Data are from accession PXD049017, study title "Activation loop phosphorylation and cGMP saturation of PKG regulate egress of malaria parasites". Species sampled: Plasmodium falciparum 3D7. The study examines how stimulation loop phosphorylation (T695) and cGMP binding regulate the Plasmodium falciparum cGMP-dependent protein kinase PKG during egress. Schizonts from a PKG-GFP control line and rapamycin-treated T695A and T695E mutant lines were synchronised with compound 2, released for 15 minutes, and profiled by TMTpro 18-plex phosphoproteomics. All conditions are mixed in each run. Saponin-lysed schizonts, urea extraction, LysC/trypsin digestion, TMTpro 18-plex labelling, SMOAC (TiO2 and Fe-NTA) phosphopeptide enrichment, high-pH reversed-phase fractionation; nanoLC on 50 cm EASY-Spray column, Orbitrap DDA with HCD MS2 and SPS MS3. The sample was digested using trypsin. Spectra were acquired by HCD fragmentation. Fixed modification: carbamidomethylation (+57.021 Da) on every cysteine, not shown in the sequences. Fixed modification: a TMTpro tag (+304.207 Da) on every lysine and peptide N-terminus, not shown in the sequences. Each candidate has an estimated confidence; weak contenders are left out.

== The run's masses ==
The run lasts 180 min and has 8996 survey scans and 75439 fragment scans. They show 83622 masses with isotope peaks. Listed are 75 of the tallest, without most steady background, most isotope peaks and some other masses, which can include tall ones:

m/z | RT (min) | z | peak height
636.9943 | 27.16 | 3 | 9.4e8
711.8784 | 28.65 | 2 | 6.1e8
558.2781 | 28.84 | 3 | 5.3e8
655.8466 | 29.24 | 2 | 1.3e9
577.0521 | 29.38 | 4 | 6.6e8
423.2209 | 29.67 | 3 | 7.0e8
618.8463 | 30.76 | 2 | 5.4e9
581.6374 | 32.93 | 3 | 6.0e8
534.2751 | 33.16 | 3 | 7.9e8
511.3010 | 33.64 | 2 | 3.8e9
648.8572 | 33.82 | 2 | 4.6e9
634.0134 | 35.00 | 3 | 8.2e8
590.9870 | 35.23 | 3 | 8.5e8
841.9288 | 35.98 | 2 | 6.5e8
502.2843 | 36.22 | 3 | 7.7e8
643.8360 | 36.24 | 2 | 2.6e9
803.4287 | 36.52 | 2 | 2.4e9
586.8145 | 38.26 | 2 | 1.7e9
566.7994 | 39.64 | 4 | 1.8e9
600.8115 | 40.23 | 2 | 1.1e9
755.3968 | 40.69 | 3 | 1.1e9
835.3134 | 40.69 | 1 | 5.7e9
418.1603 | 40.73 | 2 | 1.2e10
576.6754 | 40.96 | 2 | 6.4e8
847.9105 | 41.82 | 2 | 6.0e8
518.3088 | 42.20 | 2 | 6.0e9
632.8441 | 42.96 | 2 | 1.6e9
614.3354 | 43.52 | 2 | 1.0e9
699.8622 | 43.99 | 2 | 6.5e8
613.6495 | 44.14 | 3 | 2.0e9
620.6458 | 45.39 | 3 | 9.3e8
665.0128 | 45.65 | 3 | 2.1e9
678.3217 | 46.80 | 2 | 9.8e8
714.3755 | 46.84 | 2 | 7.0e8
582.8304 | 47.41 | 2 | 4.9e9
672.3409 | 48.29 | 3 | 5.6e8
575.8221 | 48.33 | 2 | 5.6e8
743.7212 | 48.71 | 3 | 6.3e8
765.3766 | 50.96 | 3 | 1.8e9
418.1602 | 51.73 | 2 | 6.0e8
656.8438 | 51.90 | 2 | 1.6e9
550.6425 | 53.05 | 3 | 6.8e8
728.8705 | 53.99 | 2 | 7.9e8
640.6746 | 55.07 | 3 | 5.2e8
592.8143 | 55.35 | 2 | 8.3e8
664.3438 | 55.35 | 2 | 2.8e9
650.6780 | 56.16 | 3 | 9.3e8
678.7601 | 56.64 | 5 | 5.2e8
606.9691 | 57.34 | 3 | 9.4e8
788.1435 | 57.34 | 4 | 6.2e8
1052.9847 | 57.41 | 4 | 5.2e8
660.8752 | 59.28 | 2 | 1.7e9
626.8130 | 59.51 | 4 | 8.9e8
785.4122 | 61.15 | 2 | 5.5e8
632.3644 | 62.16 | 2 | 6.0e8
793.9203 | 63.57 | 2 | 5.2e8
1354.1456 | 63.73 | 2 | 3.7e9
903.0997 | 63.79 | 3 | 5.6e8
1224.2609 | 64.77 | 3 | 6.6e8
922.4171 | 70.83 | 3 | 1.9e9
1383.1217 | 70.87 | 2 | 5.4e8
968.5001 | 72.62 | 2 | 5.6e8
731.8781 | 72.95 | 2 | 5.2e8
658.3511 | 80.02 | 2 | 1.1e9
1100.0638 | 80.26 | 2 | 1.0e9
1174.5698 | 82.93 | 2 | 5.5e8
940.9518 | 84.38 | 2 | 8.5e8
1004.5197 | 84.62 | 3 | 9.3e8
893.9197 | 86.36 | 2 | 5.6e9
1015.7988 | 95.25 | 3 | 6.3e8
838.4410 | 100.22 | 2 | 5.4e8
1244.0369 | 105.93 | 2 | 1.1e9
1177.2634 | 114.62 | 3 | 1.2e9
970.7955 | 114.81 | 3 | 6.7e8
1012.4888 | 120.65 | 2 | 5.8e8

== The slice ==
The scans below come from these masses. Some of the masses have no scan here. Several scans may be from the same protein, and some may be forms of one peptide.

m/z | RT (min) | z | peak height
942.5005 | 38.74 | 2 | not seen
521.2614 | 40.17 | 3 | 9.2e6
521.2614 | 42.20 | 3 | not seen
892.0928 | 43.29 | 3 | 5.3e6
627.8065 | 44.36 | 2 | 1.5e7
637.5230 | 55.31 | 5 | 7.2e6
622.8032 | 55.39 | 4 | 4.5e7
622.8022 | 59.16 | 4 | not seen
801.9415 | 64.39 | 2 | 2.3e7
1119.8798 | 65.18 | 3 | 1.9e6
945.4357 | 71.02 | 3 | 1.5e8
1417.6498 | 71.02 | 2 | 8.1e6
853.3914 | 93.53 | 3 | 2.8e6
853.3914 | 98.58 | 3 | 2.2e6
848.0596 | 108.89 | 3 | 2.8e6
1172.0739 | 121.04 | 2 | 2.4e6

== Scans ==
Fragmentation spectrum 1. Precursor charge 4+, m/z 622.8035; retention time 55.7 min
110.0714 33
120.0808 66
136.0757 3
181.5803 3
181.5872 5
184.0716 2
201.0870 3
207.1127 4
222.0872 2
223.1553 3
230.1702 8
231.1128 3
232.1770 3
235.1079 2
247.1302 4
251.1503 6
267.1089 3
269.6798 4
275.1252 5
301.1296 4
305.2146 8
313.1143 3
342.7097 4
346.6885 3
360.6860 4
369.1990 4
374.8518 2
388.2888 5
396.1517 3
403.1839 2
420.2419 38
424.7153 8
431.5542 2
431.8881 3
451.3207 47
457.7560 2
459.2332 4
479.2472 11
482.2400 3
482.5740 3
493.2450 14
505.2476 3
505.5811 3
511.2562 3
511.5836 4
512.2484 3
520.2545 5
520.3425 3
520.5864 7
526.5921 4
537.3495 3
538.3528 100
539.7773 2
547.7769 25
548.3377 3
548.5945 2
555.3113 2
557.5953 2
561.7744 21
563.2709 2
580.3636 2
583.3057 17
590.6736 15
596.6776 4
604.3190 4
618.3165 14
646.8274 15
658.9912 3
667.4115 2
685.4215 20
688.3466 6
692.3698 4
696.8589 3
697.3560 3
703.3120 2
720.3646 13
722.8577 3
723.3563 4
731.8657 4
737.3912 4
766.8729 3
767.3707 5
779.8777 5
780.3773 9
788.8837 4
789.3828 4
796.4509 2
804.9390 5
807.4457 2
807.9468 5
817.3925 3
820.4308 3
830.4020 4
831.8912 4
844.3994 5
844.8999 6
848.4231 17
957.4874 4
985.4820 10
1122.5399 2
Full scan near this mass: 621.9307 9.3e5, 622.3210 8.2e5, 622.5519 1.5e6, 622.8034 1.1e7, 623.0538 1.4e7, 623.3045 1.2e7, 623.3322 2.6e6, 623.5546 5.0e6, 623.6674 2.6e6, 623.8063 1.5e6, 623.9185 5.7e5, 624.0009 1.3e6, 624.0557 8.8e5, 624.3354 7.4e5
Ion assignments: {"451.3207": "y(1)", "538.3528": "y(2)", "269.6798": "y(2)(2+)", "685.4215": "y(3)", "420.2419": "b(1)", "583.3057": "b(2)", "720.3646": "b(3)", "360.6860": "b(3)(2+)", "848.4231": "b(4)", "424.7153": "b(4)(2+)", "985.4820": "b(5)", "493.2450": "b(5)(2+)", "1122.5399": "b(6)", "561.7744": "b(6)(2+)", "374.8518": "b(6)(3+)", "618.3165": "b(7)(2+)", "646.8274": "b(8)(2+)", "431.5542": "b(8)(3+)", "520.3425": "y(2)-H2O", "667.4115": "y(3)-H2O", "796.4509": "y(4)-H2O", "688.3466": "b(9)-H3PO4(2+)", "731.8657": "b(10)-H3PO4(2+)", "788.8837": "b(11)-H3PO4(2+)", "555.3113": "a(2)", "692.3698": "a(3)", "820.4308": "a(4)", "957.4874": "a(5)", "207.1127": "int. FS-CO", "223.1553": "int. HL-CO", "235.1079": "int. FS", "247.1302": "int. HH-CO", "251.1503": "int. HL", "275.1252": "int. HH", "301.1296": "int. YH", "403.1839": "int. HQH", "110.0714": "immonium H", "120.0808": "immonium F", "136.0757": "immonium Y", "305.2146": "cleaved tag", "431.8881": "b(8)(3+) iso1", "789.3828": "b(11)-H3PO4(2+) iso1"}
Ranking:
* DYHQHHLGT(ph)SNEFSK [uncertain, 55%]
* DYHQHHLGTS(ph)NEFSK [uncertain, 40%]
These differ only in where the modification sits.
Protein: Uncharacterized protein (PF3D7_0714200, Q8IBV5)

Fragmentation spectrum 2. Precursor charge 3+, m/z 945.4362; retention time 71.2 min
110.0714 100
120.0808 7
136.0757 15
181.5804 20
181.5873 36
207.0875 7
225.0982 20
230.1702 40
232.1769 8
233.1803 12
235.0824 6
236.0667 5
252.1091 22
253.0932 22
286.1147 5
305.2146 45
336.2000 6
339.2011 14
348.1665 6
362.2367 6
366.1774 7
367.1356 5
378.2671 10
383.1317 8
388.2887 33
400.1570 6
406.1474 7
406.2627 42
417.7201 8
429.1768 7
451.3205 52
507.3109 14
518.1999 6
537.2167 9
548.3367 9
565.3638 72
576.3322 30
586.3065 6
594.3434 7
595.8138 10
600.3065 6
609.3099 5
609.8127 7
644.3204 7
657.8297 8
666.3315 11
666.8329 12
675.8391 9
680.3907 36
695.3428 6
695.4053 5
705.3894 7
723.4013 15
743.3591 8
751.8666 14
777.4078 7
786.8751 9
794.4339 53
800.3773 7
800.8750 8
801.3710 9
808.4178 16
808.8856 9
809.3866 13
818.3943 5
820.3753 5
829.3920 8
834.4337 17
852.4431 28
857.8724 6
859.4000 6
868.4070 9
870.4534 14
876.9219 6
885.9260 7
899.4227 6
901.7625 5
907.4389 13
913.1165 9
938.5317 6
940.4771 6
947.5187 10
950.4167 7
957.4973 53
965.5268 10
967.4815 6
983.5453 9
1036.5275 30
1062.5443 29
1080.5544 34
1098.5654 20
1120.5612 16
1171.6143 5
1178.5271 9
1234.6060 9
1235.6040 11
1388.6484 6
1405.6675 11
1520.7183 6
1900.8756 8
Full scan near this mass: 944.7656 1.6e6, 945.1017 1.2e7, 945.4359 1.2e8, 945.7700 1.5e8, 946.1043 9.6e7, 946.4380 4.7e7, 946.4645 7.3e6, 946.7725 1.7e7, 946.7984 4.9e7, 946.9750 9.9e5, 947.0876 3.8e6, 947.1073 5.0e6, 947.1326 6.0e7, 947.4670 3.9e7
Ion assignments: {"451.3205": "y(1)", "565.3638": "y(2)", "680.3907": "y(3)", "794.4339": "y(4)", "957.4973": "y(5)", "1120.5612": "y(6)", "1234.6060": "y(7)", "1405.6675": "y(9)", "406.2627": "b(1)", "507.3109": "b(2)", "950.4167": "b(5)", "1178.5271": "b(7)", "857.8724": "b(12)(2+)", "548.3367": "y(2)-NH3", "777.4078": "y(4)-NH3", "940.4771": "y(5)-NH3", "1388.6484": "y(9)-NH3", "820.3753": "y(11)-NH3(2+)", "576.3322": "b(3)-H3PO4", "723.4013": "b(4)-H3PO4", "852.4431": "b(5)-H3PO4", "965.5268": "b(6)-H3PO4", "1080.5544": "b(7)-H3PO4", "609.3099": "b(8)-H3PO4(2+)", "666.3315": "b(9)-H3PO4(2+)", "751.8666": "b(11)-H3PO4(2+)", "808.8856": "b(12)-H3PO4(2+)", "378.2671": "a(1)", "225.0982": "int. DH-CO", "252.1091": "int. HN", "253.0932": "int. DH", "286.1147": "int. NGN", "366.1774": "int. LDH", "367.1356": "int. DHN", "400.1570": "int. NGNN", "110.0714": "immonium H", "120.0808": "immonium F", "136.0757": "immonium Y", "305.2146": "cleaved tag", "609.8127": "b(8)-H3PO4(2+) iso1", "666.8329": "b(9)-H3PO4(2+) iso1", "809.3866": "b(12)-H3PO4(2+) iso1", "1235.6040": "y(7) iso1"}
Ranking:
* TTS(ph)FELDHNGNNYYNDNK [secure, 98%]
Protein: Uncharacterized protein (PF3D7_0714200, Q8IBV5)

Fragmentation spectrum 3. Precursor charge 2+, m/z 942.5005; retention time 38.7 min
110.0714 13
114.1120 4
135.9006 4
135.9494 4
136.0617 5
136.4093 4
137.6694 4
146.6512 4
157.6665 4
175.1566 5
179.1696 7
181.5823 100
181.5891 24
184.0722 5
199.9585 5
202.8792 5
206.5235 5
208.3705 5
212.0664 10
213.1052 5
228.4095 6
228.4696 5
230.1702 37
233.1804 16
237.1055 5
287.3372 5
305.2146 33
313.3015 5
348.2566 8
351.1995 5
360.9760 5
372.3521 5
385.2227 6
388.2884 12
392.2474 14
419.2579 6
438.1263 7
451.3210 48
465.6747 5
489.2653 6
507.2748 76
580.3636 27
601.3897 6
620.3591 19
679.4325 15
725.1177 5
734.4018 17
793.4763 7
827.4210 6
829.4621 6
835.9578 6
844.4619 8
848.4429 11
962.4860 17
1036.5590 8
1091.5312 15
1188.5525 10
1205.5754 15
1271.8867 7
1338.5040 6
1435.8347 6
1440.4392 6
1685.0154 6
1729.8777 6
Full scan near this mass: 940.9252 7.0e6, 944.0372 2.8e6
Ion assignments: {"451.3210": "y(1)", "580.3636": "y(2)", "679.4325": "y(3)", "793.4763": "y(4)", "1036.5590": "y(6)", "392.2474": "b(1)", "507.2748": "b(2)", "620.3591": "b(3)", "734.4018": "b(4)", "848.4429": "b(5)", "962.4860": "b(6)", "1091.5312": "b(7)", "1205.5754": "b(8)", "489.2653": "b(2)-H2O", "1188.5525": "b(8)-NH3", "305.2146": "cleaved tag"}
Ranking:
* SDINNNENVEK [secure, 99%]
Protein: Uncharacterized protein (PF3D7_0714200, Q8IBV5)

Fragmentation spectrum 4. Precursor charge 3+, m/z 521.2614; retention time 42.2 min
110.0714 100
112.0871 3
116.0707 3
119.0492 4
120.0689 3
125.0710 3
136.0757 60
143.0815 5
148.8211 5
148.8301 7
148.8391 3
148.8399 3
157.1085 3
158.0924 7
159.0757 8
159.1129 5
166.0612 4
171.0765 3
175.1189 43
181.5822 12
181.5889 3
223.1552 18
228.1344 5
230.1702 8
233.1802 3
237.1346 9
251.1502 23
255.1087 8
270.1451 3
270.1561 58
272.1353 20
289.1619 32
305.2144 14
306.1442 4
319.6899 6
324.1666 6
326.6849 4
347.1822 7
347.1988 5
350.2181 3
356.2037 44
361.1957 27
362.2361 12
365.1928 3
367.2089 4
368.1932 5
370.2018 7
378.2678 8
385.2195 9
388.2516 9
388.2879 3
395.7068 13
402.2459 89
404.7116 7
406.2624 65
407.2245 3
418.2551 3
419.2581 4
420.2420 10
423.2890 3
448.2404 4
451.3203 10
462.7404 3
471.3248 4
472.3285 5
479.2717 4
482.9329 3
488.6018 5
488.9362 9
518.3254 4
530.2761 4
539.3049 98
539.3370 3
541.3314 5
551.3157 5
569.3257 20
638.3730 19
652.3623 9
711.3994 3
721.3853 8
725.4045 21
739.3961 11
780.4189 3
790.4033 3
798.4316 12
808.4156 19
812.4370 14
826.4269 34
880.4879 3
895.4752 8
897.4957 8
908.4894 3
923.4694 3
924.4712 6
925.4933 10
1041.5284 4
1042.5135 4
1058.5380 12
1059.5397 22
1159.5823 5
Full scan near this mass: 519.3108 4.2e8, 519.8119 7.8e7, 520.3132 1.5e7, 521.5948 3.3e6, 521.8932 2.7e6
Ion assignments: {"175.1189": "y(1)", "289.1619": "y(2)", "402.2459": "y(3)", "539.3049": "y(4)", "270.1561": "y(4)(2+)", "638.3730": "y(5)", "319.6899": "y(5)(2+)", "725.4045": "y(6)", "812.4370": "y(7)", "406.2624": "b(1)", "569.3257": "b(2)", "157.1085": "y(1)-H2O", "158.0924": "y(1)-NH3", "272.1353": "y(2)-NH3", "385.2195": "y(3)-NH3", "895.4752": "y(8)-H3PO4", "448.2404": "y(8)-H3PO4(2+)", "1058.5380": "y(9)-H3PO4", "551.3157": "b(2)-H2O", "652.3623": "b(3)-H3PO4", "739.3961": "b(4)-H3PO4", "826.4269": "b(5)-H3PO4", "925.4933": "b(6)-H3PO4", "378.2678": "a(1)", "541.3314": "a(2)", "488.6018": "p-H3PO4(3+)", "223.1552": "int. HL-CO", "228.1344": "int. LN", "237.1346": "int. VH", "251.1502": "int. HL", "324.1666": "int. SVH", "350.2181": "int. VHL", "365.1928": "int. HLN", "110.0714": "immonium H", "112.0871": "immonium R-NH3", "136.0757": "immonium Y", "305.2144": "cleaved tag", "488.9362": "p-H3PO4(3+) iso1"}
Ranking:
* TYT(ph)SSVHLNR [secure, 98%]
Protein: Uncharacterized protein (PF3D7_0714200, Q8IBV5)

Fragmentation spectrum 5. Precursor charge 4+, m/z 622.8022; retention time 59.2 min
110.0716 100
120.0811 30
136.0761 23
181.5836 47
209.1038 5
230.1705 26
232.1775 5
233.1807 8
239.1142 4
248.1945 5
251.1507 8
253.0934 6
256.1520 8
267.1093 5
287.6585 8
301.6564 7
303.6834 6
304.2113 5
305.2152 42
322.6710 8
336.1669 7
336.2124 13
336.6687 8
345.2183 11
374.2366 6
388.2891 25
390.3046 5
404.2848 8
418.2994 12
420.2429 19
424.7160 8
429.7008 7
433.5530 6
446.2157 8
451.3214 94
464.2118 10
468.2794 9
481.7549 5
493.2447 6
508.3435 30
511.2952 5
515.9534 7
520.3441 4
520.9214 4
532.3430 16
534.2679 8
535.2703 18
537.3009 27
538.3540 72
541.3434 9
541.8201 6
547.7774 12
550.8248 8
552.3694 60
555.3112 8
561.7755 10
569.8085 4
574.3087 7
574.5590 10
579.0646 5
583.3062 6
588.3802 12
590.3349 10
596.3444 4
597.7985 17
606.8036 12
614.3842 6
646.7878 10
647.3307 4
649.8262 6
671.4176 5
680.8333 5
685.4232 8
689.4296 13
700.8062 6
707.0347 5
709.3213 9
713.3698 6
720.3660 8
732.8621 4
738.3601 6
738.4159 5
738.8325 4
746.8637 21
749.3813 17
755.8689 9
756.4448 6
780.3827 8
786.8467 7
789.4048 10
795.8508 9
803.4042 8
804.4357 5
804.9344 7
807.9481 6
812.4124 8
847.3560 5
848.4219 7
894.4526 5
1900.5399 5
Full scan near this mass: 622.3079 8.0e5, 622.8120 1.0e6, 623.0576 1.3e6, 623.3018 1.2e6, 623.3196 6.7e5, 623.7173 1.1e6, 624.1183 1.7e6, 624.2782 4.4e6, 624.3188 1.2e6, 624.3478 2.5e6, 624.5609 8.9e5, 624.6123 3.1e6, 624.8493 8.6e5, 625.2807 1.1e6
Ion assignments: {"451.3214": "y(1)", "538.3540": "y(2)", "685.4232": "y(3)", "420.2429": "b(1)", "583.3062": "b(2)", "720.3660": "b(3)", "848.4219": "b(4)", "424.7160": "b(4)(2+)", "493.2447": "b(5)(2+)", "561.7755": "b(6)(2+)", "520.3441": "y(2)-H2O", "555.3112": "a(2)", "110.0716": "immonium H", "120.0811": "immonium F", "136.0761": "immonium Y", "305.2152": "cleaved tag"}
Ranking:
* DYHQHHLGTS(ph)NEFSK [favoured, 65%]
* DYHQHHLGT(ph)SNEFSK [outside chance, 35%]
These differ only in where the modification sits.
Protein: Uncharacterized protein (PF3D7_0714200, Q8IBV5)

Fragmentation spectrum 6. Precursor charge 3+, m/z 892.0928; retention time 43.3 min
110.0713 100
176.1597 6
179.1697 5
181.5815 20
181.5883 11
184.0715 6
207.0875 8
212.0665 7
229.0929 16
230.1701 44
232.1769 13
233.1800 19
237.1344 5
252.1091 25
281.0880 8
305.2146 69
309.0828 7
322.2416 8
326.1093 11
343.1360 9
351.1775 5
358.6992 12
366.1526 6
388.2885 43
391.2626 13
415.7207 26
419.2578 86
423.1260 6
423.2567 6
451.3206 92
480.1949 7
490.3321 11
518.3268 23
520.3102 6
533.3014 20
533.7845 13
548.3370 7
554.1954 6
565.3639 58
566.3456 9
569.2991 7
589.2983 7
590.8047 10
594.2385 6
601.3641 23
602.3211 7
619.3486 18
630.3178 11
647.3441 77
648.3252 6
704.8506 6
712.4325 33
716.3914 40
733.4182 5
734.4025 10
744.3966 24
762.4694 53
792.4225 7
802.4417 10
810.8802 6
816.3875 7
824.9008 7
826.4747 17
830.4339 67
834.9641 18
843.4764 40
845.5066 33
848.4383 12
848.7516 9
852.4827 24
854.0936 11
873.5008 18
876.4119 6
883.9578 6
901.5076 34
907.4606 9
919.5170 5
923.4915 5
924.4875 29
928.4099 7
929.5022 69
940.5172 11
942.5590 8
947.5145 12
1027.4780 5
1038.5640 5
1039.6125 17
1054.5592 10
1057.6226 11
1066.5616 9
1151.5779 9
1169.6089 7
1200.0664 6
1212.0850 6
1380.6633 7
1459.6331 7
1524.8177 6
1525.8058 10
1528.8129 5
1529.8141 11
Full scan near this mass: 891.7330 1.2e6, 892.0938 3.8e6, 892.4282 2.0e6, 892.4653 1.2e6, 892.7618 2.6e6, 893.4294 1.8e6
Ion assignments: {"451.3206": "y(1)", "565.3639": "y(2)", "712.4325": "y(3)", "826.4747": "y(4)", "940.5172": "y(5)", "1054.5592": "y(6)", "419.2578": "b(1)", "518.3268": "b(2)", "928.4099": "b(5)", "1027.4780": "b(6)", "548.3370": "y(2)-NH3", "923.4915": "y(5)-NH3", "1151.5779": "y(7)-NH3", "601.3641": "b(3)-H3PO4", "716.3914": "b(4)-H3PO4", "830.4339": "b(5)-H3PO4", "929.5022": "b(6)-H3PO4", "1066.5616": "b(7)-H3PO4", "533.7845": "b(7)-H3PO4(2+)", "590.8047": "b(8)-H3PO4(2+)", "704.8506": "b(10)-H3PO4(2+)", "391.2626": "a(1)", "490.3321": "a(2)", "343.1360": "int. NNN", "351.1775": "int. NVH", "366.1526": "int. HNN", "480.1949": "int. HNNN", "110.0713": "immonium H", "305.2146": "cleaved tag"}
Ranking:
* NVT(ph)DNVHNNNNNNNFNK [secure, 99%]
Protein: Uncharacterized protein (PF3D7_0714200, Q8IBV5)

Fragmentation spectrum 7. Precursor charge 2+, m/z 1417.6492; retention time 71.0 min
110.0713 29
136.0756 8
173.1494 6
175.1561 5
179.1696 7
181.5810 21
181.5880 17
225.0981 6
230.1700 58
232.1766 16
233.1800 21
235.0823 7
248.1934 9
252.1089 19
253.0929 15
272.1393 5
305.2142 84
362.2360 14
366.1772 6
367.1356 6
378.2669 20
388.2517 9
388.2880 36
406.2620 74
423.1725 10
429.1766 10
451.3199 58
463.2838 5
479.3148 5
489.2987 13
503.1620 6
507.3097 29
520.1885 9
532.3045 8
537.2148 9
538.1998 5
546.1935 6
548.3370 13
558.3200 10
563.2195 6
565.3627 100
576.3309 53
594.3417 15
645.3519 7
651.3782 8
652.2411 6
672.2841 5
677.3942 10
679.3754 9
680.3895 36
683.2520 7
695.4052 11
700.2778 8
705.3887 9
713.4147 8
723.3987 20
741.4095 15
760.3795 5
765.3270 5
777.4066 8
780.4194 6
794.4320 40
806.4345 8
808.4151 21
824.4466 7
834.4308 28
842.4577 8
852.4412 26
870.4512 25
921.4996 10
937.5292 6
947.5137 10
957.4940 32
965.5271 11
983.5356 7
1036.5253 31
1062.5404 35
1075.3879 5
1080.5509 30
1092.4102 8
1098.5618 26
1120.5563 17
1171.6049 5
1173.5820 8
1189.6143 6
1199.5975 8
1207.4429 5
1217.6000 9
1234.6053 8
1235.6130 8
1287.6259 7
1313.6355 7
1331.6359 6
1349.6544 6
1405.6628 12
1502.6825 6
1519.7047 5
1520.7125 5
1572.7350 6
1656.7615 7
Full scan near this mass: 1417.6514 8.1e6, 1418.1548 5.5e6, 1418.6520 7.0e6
The same neutral mass as scan 2, at another charge and at about the same time. Shared peaks include scan 2's y(1), y(2), y(3), y(4), y(5), y(6), y(7) and y(9).
Ion assignments: {"451.3199": "y(1)", "565.3627": "y(2)", "680.3895": "y(3)", "794.4320": "y(4)", "957.4940": "y(5)", "1120.5563": "y(6)", "1234.6053": "y(7)", "1405.6628": "y(9)", "1519.7047": "y(10)", "1656.7615": "y(11)", "406.2620": "b(1)", "507.3097": "b(2)", "548.3370": "y(2)-NH3", "777.4066": "y(4)-NH3", "1502.6825": "y(10)-NH3", "489.2987": "b(2)-H2O", "576.3309": "b(3)-H3PO4", "723.3987": "b(4)-H3PO4", "852.4412": "b(5)-H3PO4", "965.5271": "b(6)-H3PO4", "1080.5509": "b(7)-H3PO4", "378.2669": "a(1)", "479.3148": "a(2)", "225.0981": "int. DH-CO", "252.1089": "int. HN", "253.0929": "int. DH", "366.1772": "int. LDH", "367.1356": "int. DHN", "423.1725": "int. HNGN", "110.0713": "immonium H", "136.0756": "immonium Y", "305.2142": "cleaved tag", "1235.6130": "y(7) iso1", "1520.7125": "y(10) iso1"}
Ranking:
* TTS(ph)FELDHNGNNYYNDNK [probable, 95%]
Protein: Uncharacterized protein (PF3D7_0714200, Q8IBV5)

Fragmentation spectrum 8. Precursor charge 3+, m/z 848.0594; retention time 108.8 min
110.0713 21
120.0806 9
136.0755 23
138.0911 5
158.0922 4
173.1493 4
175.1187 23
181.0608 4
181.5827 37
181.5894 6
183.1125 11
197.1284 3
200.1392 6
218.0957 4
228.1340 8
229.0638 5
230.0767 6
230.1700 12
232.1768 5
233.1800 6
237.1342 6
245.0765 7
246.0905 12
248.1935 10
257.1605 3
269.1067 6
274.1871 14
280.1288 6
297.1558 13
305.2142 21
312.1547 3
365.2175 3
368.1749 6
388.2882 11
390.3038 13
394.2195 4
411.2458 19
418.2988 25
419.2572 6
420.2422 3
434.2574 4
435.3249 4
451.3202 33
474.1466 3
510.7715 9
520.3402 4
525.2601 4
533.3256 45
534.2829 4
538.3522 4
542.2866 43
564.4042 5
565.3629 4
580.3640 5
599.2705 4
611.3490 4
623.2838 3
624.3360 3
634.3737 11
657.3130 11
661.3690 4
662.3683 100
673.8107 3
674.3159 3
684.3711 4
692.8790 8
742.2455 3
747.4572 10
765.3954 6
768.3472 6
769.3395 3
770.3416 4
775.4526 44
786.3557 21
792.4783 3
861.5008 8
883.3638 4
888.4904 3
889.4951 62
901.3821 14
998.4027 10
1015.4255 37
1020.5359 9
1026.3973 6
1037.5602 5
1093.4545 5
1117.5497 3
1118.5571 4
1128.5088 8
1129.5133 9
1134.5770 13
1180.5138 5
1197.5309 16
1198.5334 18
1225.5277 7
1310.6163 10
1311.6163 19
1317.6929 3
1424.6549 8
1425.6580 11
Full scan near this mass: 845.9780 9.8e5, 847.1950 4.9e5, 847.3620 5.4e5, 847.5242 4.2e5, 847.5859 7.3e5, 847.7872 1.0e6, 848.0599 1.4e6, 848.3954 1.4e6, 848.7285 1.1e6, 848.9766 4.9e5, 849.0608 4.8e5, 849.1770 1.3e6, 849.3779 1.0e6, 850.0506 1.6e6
Ion assignments: {"175.1187": "y(1)", "274.1871": "y(2)", "411.2458": "y(3)", "542.2866": "y(4)", "657.3130": "y(5)", "786.3557": "y(6)", "901.3821": "y(7)", "1015.4255": "y(8)", "1128.5088": "y(9)", "418.2988": "b(1)", "533.3256": "b(2)", "662.3683": "b(3)", "775.4526": "b(4)", "889.4951": "b(5)", "1020.5359": "b(6)", "1134.5770": "b(7)", "158.0922": "y(1)-NH3", "257.1605": "y(2)-NH3", "394.2195": "y(3)-NH3", "525.2601": "y(4)-NH3", "768.3472": "y(6)-H2O", "883.3638": "y(7)-H2O", "998.4027": "y(8)-NH3", "1197.5309": "y(10)-H3PO4", "599.2705": "y(10)-H3PO4(2+)", "1310.6163": "y(11)-H3PO4", "1424.6549": "y(12)-H3PO4", "1117.5497": "b(7)-NH3", "390.3038": "a(1)", "634.3737": "a(3)", "747.4572": "a(4)", "861.5008": "a(5)", "200.1392": "int. LN-CO", "218.0957": "int. NM-CO", "228.1340": "int. LN", "230.0767": "int. ND", "237.1342": "int. HV", "245.0765": "int. DE", "246.0905": "int. NM", "269.1067": "int. MH", "368.1749": "int. MHV", "474.1466": "int. NDED", "110.0713": "immonium H", "305.2142": "cleaved tag", "1118.5571": "b(7)-NH3 iso1", "1129.5133": "y(9) iso1", "1198.5334": "y(10)-H3PO4 iso1", "1425.6580": "y(12)-H3PO4 iso1"}
Ranking:
* IDELNMNLS(ph)INDEDMHVR [secure, 99%]
Protein: Uncharacterized protein (PF3D7_0714200, Q8IBV5)

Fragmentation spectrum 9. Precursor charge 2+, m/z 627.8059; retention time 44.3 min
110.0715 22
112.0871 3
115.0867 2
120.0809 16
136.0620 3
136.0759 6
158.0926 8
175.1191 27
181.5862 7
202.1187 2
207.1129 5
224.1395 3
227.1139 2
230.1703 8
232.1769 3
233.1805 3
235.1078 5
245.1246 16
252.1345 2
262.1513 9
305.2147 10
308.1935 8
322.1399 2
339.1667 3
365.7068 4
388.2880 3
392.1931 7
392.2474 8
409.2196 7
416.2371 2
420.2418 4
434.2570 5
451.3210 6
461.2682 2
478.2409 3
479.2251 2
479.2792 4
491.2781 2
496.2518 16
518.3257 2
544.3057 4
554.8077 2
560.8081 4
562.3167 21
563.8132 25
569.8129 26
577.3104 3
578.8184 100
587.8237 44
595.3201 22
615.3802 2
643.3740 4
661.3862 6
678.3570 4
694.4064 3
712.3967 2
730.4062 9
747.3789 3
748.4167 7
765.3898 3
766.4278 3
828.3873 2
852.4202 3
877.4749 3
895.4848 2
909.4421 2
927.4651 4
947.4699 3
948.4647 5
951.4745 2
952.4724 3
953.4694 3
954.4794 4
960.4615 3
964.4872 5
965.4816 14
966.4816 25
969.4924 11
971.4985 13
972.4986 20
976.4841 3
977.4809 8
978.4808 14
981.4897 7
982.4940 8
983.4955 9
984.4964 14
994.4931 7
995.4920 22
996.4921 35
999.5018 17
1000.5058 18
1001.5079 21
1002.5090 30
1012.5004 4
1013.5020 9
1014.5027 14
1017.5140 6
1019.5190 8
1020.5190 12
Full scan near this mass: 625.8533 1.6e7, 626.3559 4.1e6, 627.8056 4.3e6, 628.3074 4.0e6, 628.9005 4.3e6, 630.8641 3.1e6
Ion assignments: {"175.1191": "y(1)", "262.1513": "y(2)", "409.2196": "y(3)", "496.2518": "y(4)", "595.3201": "y(5)", "392.2474": "b(1)", "479.2792": "b(2)", "158.0926": "y(1)-NH3", "245.1246": "y(2)-NH3", "392.1931": "y(3)-NH3", "478.2409": "y(4)-H2O", "479.2251": "y(4)-NH3", "577.3104": "y(5)-H2O", "678.3570": "y(6)-H3PO4", "765.3898": "y(7)-H3PO4", "461.2682": "b(2)-H2O", "562.3167": "b(3)-H3PO4", "661.3862": "b(4)-H3PO4", "748.4167": "b(5)-H3PO4", "828.3873": "b(5)-H2O", "895.4848": "b(6)-H3PO4", "578.8184": "p-H3PO4(2+)", "322.1399": "int. SFS", "112.0871": "immonium R-NH3", "120.0809": "immonium F", "305.2147": "cleaved tag"}
Ranking:
* SST(ph)VSFSR [secure, 98%]
Protein: Uncharacterized protein (PF3D7_0714200, Q8IBV5)

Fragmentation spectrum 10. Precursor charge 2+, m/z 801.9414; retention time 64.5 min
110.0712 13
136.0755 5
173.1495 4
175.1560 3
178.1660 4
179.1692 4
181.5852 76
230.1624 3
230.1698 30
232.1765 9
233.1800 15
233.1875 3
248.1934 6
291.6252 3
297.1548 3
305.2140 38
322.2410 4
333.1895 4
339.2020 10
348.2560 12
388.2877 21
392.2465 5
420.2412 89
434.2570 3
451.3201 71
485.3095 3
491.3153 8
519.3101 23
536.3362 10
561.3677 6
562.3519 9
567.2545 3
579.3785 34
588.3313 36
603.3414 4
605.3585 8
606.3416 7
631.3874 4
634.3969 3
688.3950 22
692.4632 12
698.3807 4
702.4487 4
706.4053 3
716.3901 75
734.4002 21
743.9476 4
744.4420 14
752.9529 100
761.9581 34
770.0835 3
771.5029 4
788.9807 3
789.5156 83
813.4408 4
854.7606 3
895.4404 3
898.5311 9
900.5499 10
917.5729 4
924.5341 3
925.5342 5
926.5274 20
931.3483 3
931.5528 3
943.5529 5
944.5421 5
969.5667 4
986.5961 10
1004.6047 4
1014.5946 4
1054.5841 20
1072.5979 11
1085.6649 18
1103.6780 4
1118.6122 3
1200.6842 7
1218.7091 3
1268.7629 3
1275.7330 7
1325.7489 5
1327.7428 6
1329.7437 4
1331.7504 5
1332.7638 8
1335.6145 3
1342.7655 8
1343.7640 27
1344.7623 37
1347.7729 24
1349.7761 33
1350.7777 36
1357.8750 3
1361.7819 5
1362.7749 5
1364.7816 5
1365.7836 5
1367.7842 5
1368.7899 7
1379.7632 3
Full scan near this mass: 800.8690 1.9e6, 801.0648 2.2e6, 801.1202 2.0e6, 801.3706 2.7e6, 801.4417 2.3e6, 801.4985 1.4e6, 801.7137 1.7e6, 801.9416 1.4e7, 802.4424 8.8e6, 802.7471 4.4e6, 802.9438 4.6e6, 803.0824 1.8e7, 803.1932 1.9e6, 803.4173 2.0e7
Ion assignments: {"451.3201": "y(1)", "579.3785": "y(2)", "692.4632": "y(3)", "789.5156": "y(4)", "917.5729": "y(5)", "420.2412": "b(1)", "519.3101": "b(2)", "561.3677": "y(2)-H2O", "562.3519": "y(2)-NH3", "771.5029": "y(4)-H2O", "900.5499": "y(5)-NH3", "986.5961": "y(6)-H3PO4", "1085.6649": "y(7)-H3PO4", "588.3313": "b(3)-H3PO4", "716.3901": "b(4)-H3PO4", "813.4408": "b(5)-H3PO4", "926.5274": "b(6)-H3PO4", "1054.5841": "b(7)-H3PO4", "392.2465": "a(1)", "491.3153": "a(2)", "752.9529": "p-H3PO4(2+)", "339.2020": "int. QPL", "305.2140": "cleaved tag"}
Ranking:
* DVS(ph)QPLQK [secure, 99%]
Protein: Uncharacterized protein (PF3D7_0714200, Q8IBV5)

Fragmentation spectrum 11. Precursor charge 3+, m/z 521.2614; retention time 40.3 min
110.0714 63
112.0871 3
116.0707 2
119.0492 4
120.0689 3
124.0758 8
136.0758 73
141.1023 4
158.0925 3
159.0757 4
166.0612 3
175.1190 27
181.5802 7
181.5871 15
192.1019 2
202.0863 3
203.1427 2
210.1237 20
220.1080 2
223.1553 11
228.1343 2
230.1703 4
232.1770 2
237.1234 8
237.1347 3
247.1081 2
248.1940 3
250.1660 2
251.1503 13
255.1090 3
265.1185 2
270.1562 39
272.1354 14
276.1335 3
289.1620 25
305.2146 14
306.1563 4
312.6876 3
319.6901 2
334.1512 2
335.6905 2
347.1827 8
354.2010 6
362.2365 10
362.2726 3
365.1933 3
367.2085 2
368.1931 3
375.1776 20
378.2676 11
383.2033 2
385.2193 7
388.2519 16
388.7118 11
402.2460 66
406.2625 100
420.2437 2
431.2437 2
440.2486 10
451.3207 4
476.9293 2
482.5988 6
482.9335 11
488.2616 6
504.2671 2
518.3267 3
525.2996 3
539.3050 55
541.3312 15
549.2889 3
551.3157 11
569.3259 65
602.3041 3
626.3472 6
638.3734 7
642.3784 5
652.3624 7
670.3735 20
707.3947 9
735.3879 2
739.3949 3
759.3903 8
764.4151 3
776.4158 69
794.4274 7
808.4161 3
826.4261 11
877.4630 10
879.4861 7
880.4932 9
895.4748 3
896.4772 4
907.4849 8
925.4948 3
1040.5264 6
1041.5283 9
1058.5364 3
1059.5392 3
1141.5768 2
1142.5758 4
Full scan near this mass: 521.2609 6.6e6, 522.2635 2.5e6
The same precursor as scan 4, but 2 min earlier. A modification may sit on another residue here, which would move the fragments between the two sites. Shared peaks include that scan's b(2), y(1), y(2), y(3), y(4), y(4)(2+), y(5) and y(5)(2+).
Ion assignments: {"175.1190": "y(1)", "289.1620": "y(2)", "402.2460": "y(3)", "539.3050": "y(4)", "270.1562": "y(4)(2+)", "638.3734": "y(5)", "319.6901": "y(5)(2+)", "406.2625": "b(1)", "569.3259": "b(2)", "670.3735": "b(3)", "158.0925": "y(1)-NH3", "272.1354": "y(2)-NH3", "385.2193": "y(3)-NH3", "707.3947": "y(6)-H3PO4", "354.2010": "y(6)-H3PO4(2+)", "794.4274": "y(7)-H3PO4", "895.4748": "y(8)-H3PO4", "1058.5364": "y(9)-H3PO4", "551.3157": "b(2)-H2O", "652.3624": "b(3)-H2O", "739.3949": "b(4)-H2O", "826.4261": "b(5)-H3PO4", "925.4948": "b(6)-H3PO4", "378.2676": "a(1)", "541.3312": "a(2)", "642.3784": "a(3)", "223.1553": "int. HL-CO", "228.1343": "int. LN", "237.1234": "int. YT-CO", "237.1347": "int. VH", "247.1081": "int. YT-H2O", "251.1503": "int. HL", "265.1185": "int. YT", "365.1933": "int. HLN", "110.0714": "immonium H", "112.0871": "immonium R-NH3", "136.0758": "immonium Y", "305.2146": "cleaved tag"}
Ranking:
* TYTSS(ph)VHLNR [probable, 95%]
Protein: Uncharacterized protein (PF3D7_0714200, Q8IBV5)

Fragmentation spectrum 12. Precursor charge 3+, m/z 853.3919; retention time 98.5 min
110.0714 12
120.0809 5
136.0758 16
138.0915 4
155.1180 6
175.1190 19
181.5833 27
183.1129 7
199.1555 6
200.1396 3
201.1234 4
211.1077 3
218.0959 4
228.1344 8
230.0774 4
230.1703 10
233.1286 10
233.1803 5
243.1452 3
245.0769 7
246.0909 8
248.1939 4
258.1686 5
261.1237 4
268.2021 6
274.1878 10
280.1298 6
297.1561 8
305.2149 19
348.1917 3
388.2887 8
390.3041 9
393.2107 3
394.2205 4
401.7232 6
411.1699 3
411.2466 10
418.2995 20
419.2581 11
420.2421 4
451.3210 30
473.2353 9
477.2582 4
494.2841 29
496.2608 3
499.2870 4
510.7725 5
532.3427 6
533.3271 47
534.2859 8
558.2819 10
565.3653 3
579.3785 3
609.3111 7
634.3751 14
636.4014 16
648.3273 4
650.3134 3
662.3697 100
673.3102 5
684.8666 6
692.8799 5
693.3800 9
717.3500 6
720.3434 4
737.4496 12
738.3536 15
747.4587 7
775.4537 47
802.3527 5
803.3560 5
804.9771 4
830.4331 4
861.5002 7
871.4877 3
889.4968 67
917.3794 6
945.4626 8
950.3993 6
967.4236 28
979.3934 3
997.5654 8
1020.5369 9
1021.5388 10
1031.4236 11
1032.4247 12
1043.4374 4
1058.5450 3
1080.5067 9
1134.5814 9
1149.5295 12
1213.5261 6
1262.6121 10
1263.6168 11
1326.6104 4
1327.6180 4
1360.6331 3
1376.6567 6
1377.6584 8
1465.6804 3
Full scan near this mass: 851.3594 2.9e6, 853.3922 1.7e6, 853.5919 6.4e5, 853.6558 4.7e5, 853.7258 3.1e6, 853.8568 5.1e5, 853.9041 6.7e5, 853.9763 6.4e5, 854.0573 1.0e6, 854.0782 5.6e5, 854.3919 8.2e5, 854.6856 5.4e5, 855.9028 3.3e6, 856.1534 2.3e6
Against scan 8, this peptide measures about 16.00 Da heavier. Recurring here: that scan's b(3), b(4), b(5), b(6), b(7), y(1), y(2) and y(3). Shifted by that mass: that scan's y(4) to 558.2819, y(5) to 673.3102, y(6) to 802.3527, y(7) to 917.3794, y(8) to 1031.4236.
Ion assignments: {"175.1190": "y(1)", "274.1878": "y(2)", "411.2466": "y(3)", "558.2819": "y(4)", "673.3102": "y(5)", "802.3527": "y(6)", "917.3794": "y(7)", "1031.4236": "y(8)", "418.2995": "b(1)", "533.3271": "b(2)", "662.3697": "b(3)", "775.4537": "b(4)", "889.4968": "b(5)", "1020.5369": "b(6)", "1134.5814": "b(7)", "394.2205": "y(3)-NH3", "494.2841": "y(4)-CH4SO", "609.3111": "y(5)-CH4SO", "738.3536": "y(6)-CH4SO", "967.4236": "y(8)-CH4SO", "1080.5067": "y(9)-CH4SO", "1213.5261": "y(10)-H3PO4", "1326.6104": "y(11)-H3PO4", "871.4877": "b(5)-H2O", "390.3041": "a(1)", "634.3751": "a(3)", "747.4587": "a(4)", "861.5002": "a(5)", "200.1396": "int. LN-CO", "218.0959": "int. NM-CO", "228.1344": "int. LN", "230.0774": "int. ND", "245.0769": "int. DE", "246.0909": "int. NM", "110.0714": "immonium H", "305.2149": "cleaved tag", "803.3560": "y(6) iso1", "1021.5388": "b(6) iso1", "1032.4247": "y(8) iso1", "1327.6180": "y(11)-H3PO4 iso1"}
Ranking:
* IDELNMNLS(ph)INDEDM(ox)HVR [secure, 99%]
Protein: Uncharacterized protein (PF3D7_0714200, Q8IBV5)

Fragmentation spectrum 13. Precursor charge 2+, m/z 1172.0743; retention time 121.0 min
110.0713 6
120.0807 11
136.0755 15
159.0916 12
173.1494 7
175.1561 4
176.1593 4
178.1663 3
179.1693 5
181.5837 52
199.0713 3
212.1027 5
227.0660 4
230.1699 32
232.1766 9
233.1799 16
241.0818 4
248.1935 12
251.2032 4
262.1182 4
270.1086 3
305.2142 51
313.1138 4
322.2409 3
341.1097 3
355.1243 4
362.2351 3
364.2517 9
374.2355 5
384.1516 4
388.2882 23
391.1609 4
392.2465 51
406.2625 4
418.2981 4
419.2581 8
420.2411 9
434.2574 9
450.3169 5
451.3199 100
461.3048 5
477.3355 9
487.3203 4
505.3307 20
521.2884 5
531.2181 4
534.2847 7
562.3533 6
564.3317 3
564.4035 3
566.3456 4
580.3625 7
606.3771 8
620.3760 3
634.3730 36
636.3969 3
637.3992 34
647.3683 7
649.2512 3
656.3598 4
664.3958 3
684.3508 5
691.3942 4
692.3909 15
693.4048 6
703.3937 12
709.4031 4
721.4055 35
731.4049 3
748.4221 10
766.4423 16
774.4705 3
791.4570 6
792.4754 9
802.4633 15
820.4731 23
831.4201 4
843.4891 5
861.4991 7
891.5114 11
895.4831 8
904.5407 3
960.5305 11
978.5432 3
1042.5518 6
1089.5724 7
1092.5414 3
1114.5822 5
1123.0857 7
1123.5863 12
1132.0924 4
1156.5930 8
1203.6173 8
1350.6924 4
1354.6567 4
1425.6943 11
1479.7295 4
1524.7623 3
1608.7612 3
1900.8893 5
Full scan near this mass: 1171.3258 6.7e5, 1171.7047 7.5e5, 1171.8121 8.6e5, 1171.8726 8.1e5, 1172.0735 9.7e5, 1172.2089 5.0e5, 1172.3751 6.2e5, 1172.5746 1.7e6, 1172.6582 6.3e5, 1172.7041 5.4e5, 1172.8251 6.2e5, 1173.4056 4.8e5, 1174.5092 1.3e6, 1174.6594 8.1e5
Ion assignments: {"451.3199": "y(1)", "637.3992": "y(2)", "766.4423": "y(3)", "895.4831": "y(4)", "1042.5518": "y(5)", "1156.5930": "y(6)", "392.2465": "b(1)", "505.3307": "b(2)", "634.3730": "b(3)", "721.4055": "b(4)", "820.4731": "b(5)", "891.5114": "b(6)", "620.3760": "y(2)-NH3", "1354.6567": "y(8)-H3PO4", "1425.6943": "y(9)-H3PO4", "1524.7623": "y(10)-H3PO4", "487.3203": "b(2)-H2O", "703.3937": "b(4)-H2O", "802.4633": "b(5)-H2O", "960.5305": "b(7)-H3PO4", "1089.5724": "b(8)-H3PO4", "1203.6173": "b(9)-H3PO4", "1350.6924": "b(10)-H3PO4", "1479.7295": "b(11)-H3PO4", "1608.7612": "b(12)-H3PO4", "364.2517": "a(1)", "477.3355": "a(2)", "606.3771": "a(3)", "792.4754": "a(5)", "1123.0857": "p-H3PO4(2+)", "262.1182": "int. NF", "391.1609": "int. ENF", "120.0807": "immonium F", "159.0916": "immonium W", "305.2142": "cleaved tag", "1123.5863": "p-H3PO4(2+) iso1"}
Ranking:
* SIESVAS(ph)ENFEEWK [secure, 99%]
Protein: Uncharacterized protein (PF3D7_0714200, Q8IBV5)

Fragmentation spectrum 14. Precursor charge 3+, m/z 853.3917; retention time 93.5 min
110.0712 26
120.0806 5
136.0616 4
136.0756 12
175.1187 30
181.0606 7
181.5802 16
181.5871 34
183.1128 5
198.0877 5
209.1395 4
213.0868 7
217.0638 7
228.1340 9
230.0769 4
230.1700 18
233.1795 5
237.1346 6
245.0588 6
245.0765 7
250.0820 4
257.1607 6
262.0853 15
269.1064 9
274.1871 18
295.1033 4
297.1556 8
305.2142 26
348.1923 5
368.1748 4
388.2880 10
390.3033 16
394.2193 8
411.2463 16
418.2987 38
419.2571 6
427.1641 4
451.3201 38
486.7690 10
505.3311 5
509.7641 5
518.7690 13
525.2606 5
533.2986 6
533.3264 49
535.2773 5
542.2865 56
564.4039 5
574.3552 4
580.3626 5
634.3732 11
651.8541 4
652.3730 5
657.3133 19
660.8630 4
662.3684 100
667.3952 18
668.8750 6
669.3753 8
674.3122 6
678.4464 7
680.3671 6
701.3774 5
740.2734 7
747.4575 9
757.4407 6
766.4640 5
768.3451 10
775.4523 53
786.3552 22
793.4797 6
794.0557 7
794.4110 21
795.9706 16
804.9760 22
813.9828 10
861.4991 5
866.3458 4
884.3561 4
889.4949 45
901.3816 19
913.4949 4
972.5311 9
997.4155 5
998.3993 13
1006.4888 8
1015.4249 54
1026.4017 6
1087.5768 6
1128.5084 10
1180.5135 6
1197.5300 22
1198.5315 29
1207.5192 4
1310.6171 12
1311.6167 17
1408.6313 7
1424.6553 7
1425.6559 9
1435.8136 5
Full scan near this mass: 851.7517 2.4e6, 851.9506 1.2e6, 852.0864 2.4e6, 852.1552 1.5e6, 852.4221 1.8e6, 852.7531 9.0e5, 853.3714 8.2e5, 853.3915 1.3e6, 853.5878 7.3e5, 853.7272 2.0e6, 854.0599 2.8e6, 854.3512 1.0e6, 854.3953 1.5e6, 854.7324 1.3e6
The same precursor as scan 12, but 5 min earlier. A modification may sit on another residue here, which would move the fragments between the two sites. Recurring here: scan 12's b(1), b(2), b(3), b(4), b(5), y(1), y(2) and y(3).
Ion assignments: {"175.1187": "y(1)", "274.1871": "y(2)", "411.2463": "y(3)", "542.2865": "y(4)", "657.3133": "y(5)", "786.3552": "y(6)", "901.3816": "y(7)", "1015.4249": "y(8)", "1128.5084": "y(9)", "418.2987": "b(1)", "533.3264": "b(2)", "662.3684": "b(3)", "775.4523": "b(4)", "889.4949": "b(5)", "257.1607": "y(2)-NH3", "394.2193": "y(3)-NH3", "525.2606": "y(4)-NH3", "768.3451": "y(6)-H2O", "884.3561": "y(7)-NH3", "997.4155": "y(8)-H2O", "998.3993": "y(8)-NH3", "1197.5300": "y(10)-H3PO4", "1310.6171": "y(11)-H3PO4", "1424.6553": "y(12)-H3PO4", "757.4407": "b(4)-H2O", "972.5311": "b(6)-CH4SO", "390.3033": "a(1)", "505.3311": "a(2)", "634.3732": "a(3)", "747.4575": "a(4)", "861.4991": "a(5)", "209.1395": "int. HV-CO", "228.1340": "int. LN", "230.0769": "int. ND", "237.1346": "int. HV", "245.0765": "int. DE", "262.0853": "int. NM(ox)", "269.1064": "int. MH", "368.1748": "int. MHV", "110.0712": "immonium H", "305.2142": "cleaved tag", "1198.5315": "y(10)-H3PO4 iso1", "1311.6167": "y(11)-H3PO4 iso1", "1425.6559": "y(12)-H3PO4 iso1"}
Ranking:
* IDELNM(ox)NLS(ph)INDEDMHVR [secure, 99%]
Protein: Uncharacterized protein (PF3D7_0714200, Q8IBV5)

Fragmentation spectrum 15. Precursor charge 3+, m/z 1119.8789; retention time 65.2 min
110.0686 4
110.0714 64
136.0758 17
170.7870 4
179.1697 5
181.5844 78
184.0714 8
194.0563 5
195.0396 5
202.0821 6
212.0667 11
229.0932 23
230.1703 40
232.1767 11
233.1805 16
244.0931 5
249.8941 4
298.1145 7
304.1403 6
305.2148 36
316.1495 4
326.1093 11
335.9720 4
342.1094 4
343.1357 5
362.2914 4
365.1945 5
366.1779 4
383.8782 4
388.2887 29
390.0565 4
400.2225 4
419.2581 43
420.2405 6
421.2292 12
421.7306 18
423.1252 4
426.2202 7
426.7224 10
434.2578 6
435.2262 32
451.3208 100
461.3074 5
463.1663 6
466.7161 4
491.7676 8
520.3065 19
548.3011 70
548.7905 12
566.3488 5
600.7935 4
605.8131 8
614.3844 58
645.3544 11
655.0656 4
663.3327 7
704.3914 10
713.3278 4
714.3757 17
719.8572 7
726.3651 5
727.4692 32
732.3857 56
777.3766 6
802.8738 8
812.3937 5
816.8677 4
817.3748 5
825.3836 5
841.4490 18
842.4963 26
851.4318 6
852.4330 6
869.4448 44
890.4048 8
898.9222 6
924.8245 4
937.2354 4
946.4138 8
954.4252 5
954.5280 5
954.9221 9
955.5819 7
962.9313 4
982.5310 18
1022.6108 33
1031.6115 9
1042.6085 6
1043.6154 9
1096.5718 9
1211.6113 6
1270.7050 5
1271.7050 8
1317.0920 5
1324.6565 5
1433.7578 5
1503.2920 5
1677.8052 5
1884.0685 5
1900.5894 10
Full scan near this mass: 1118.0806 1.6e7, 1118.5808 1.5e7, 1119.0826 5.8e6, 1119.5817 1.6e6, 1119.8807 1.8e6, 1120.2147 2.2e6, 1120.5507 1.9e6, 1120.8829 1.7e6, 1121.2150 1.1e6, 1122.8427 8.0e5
Ion assignments: {"451.3208": "y(1)", "614.3844": "y(2)", "727.4692": "y(3)", "842.4963": "y(4)", "955.5819": "y(5)", "1042.6085": "y(6)", "1270.7050": "y(8)", "1433.7578": "y(9)", "419.2581": "b(1)", "548.3011": "b(2)", "645.3544": "b(3)", "732.3857": "b(4)", "869.4448": "b(5)", "435.2262": "b(5)(2+)", "982.5310": "b(6)", "491.7676": "b(6)(2+)", "1096.5718": "b(7)", "548.7905": "b(7)(2+)", "605.8131": "b(8)(2+)", "1324.6565": "b(9)", "719.8572": "b(10)(2+)", "714.3757": "b(4)-H2O", "851.4318": "b(5)-H2O", "426.2202": "b(5)-H2O(2+)", "825.3836": "b(12)-NH3(2+)", "954.4252": "b(14)-NH3(2+)", "520.3065": "a(2)", "704.3914": "a(4)", "841.4490": "a(5)", "954.5280": "a(6)", "184.0714": "int. NS-H2O", "202.0821": "int. NS", "229.0932": "int. NN", "244.0931": "int. NE", "316.1495": "int. SID", "343.1357": "int. NNN", "365.1945": "int. HIN", "110.0714": "immonium H", "136.0758": "immonium Y", "305.2148": "cleaved tag", "852.4330": "b(5)-H2O iso1", "954.9221": "b(14)-NH3(2+) iso1", "1271.7050": "y(8) iso1"}
Ranking:
* NEPSHINNNNNNEEYNNSIDLYK [secure, 99%]
Protein: Uncharacterized protein (PF3D7_0714200, Q8IBV5)

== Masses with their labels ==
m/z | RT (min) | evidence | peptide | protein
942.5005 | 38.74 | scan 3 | SDINNNENVEK | Uncharacterized protein (Q8IBV5)
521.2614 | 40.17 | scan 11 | TYTSS(ph)VHLNR | Uncharacterized protein (Q8IBV5)
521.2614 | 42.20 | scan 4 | TYT(ph)SSVHLNR | Uncharacterized protein (Q8IBV5)
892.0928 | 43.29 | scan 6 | NVT(ph)DNVHNNNNNNNFNK | Uncharacterized protein (Q8IBV5)
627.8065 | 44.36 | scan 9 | SST(ph)VSFSR | Uncharacterized protein (Q8IBV5)
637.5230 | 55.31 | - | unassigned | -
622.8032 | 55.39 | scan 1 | DYHQHHLGT(ph)SNEFSK (site uncertain) | Uncharacterized protein (Q8IBV5)
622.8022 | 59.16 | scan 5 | DYHQHHLGTS(ph)NEFSK (site uncertain) | Uncharacterized protein (Q8IBV5)
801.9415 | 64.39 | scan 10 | DVS(ph)QPLQK | Uncharacterized protein (Q8IBV5)
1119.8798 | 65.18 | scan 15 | NEPSHINNNNNNEEYNNSIDLYK | Uncharacterized protein (Q8IBV5)
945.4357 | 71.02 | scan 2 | TTS(ph)FELDHNGNNYYNDNK | Uncharacterized protein (Q8IBV5)
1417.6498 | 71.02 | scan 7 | TTS(ph)FELDHNGNNYYNDNK | Uncharacterized protein (Q8IBV5)
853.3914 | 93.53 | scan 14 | IDELNM(ox)NLS(ph)INDEDMHVR | Uncharacterized protein (Q8IBV5)
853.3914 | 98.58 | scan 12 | IDELNMNLS(ph)INDEDM(ox)HVR | Uncharacterized protein (Q8IBV5)
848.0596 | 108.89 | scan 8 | IDELNMNLS(ph)INDEDMHVR | Uncharacterized protein (Q8IBV5)
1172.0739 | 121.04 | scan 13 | SIESVAS(ph)ENFEEWK | Uncharacterized protein (Q8IBV5)

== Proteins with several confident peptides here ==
- Scans 1, 2, 3, 4, 5, 6, 7, 8, 9, 10, 11, 12, 13, 14 and 15: 10 peptides of Uncharacterized protein (PF3D7_0714200, Q8IBV5). These scans cover residues 257-279, 324-339, 344-358, 440-449, 692-705, 745-761, 824-841, 1047-1057 and 1084-1101 of its 1361 residues.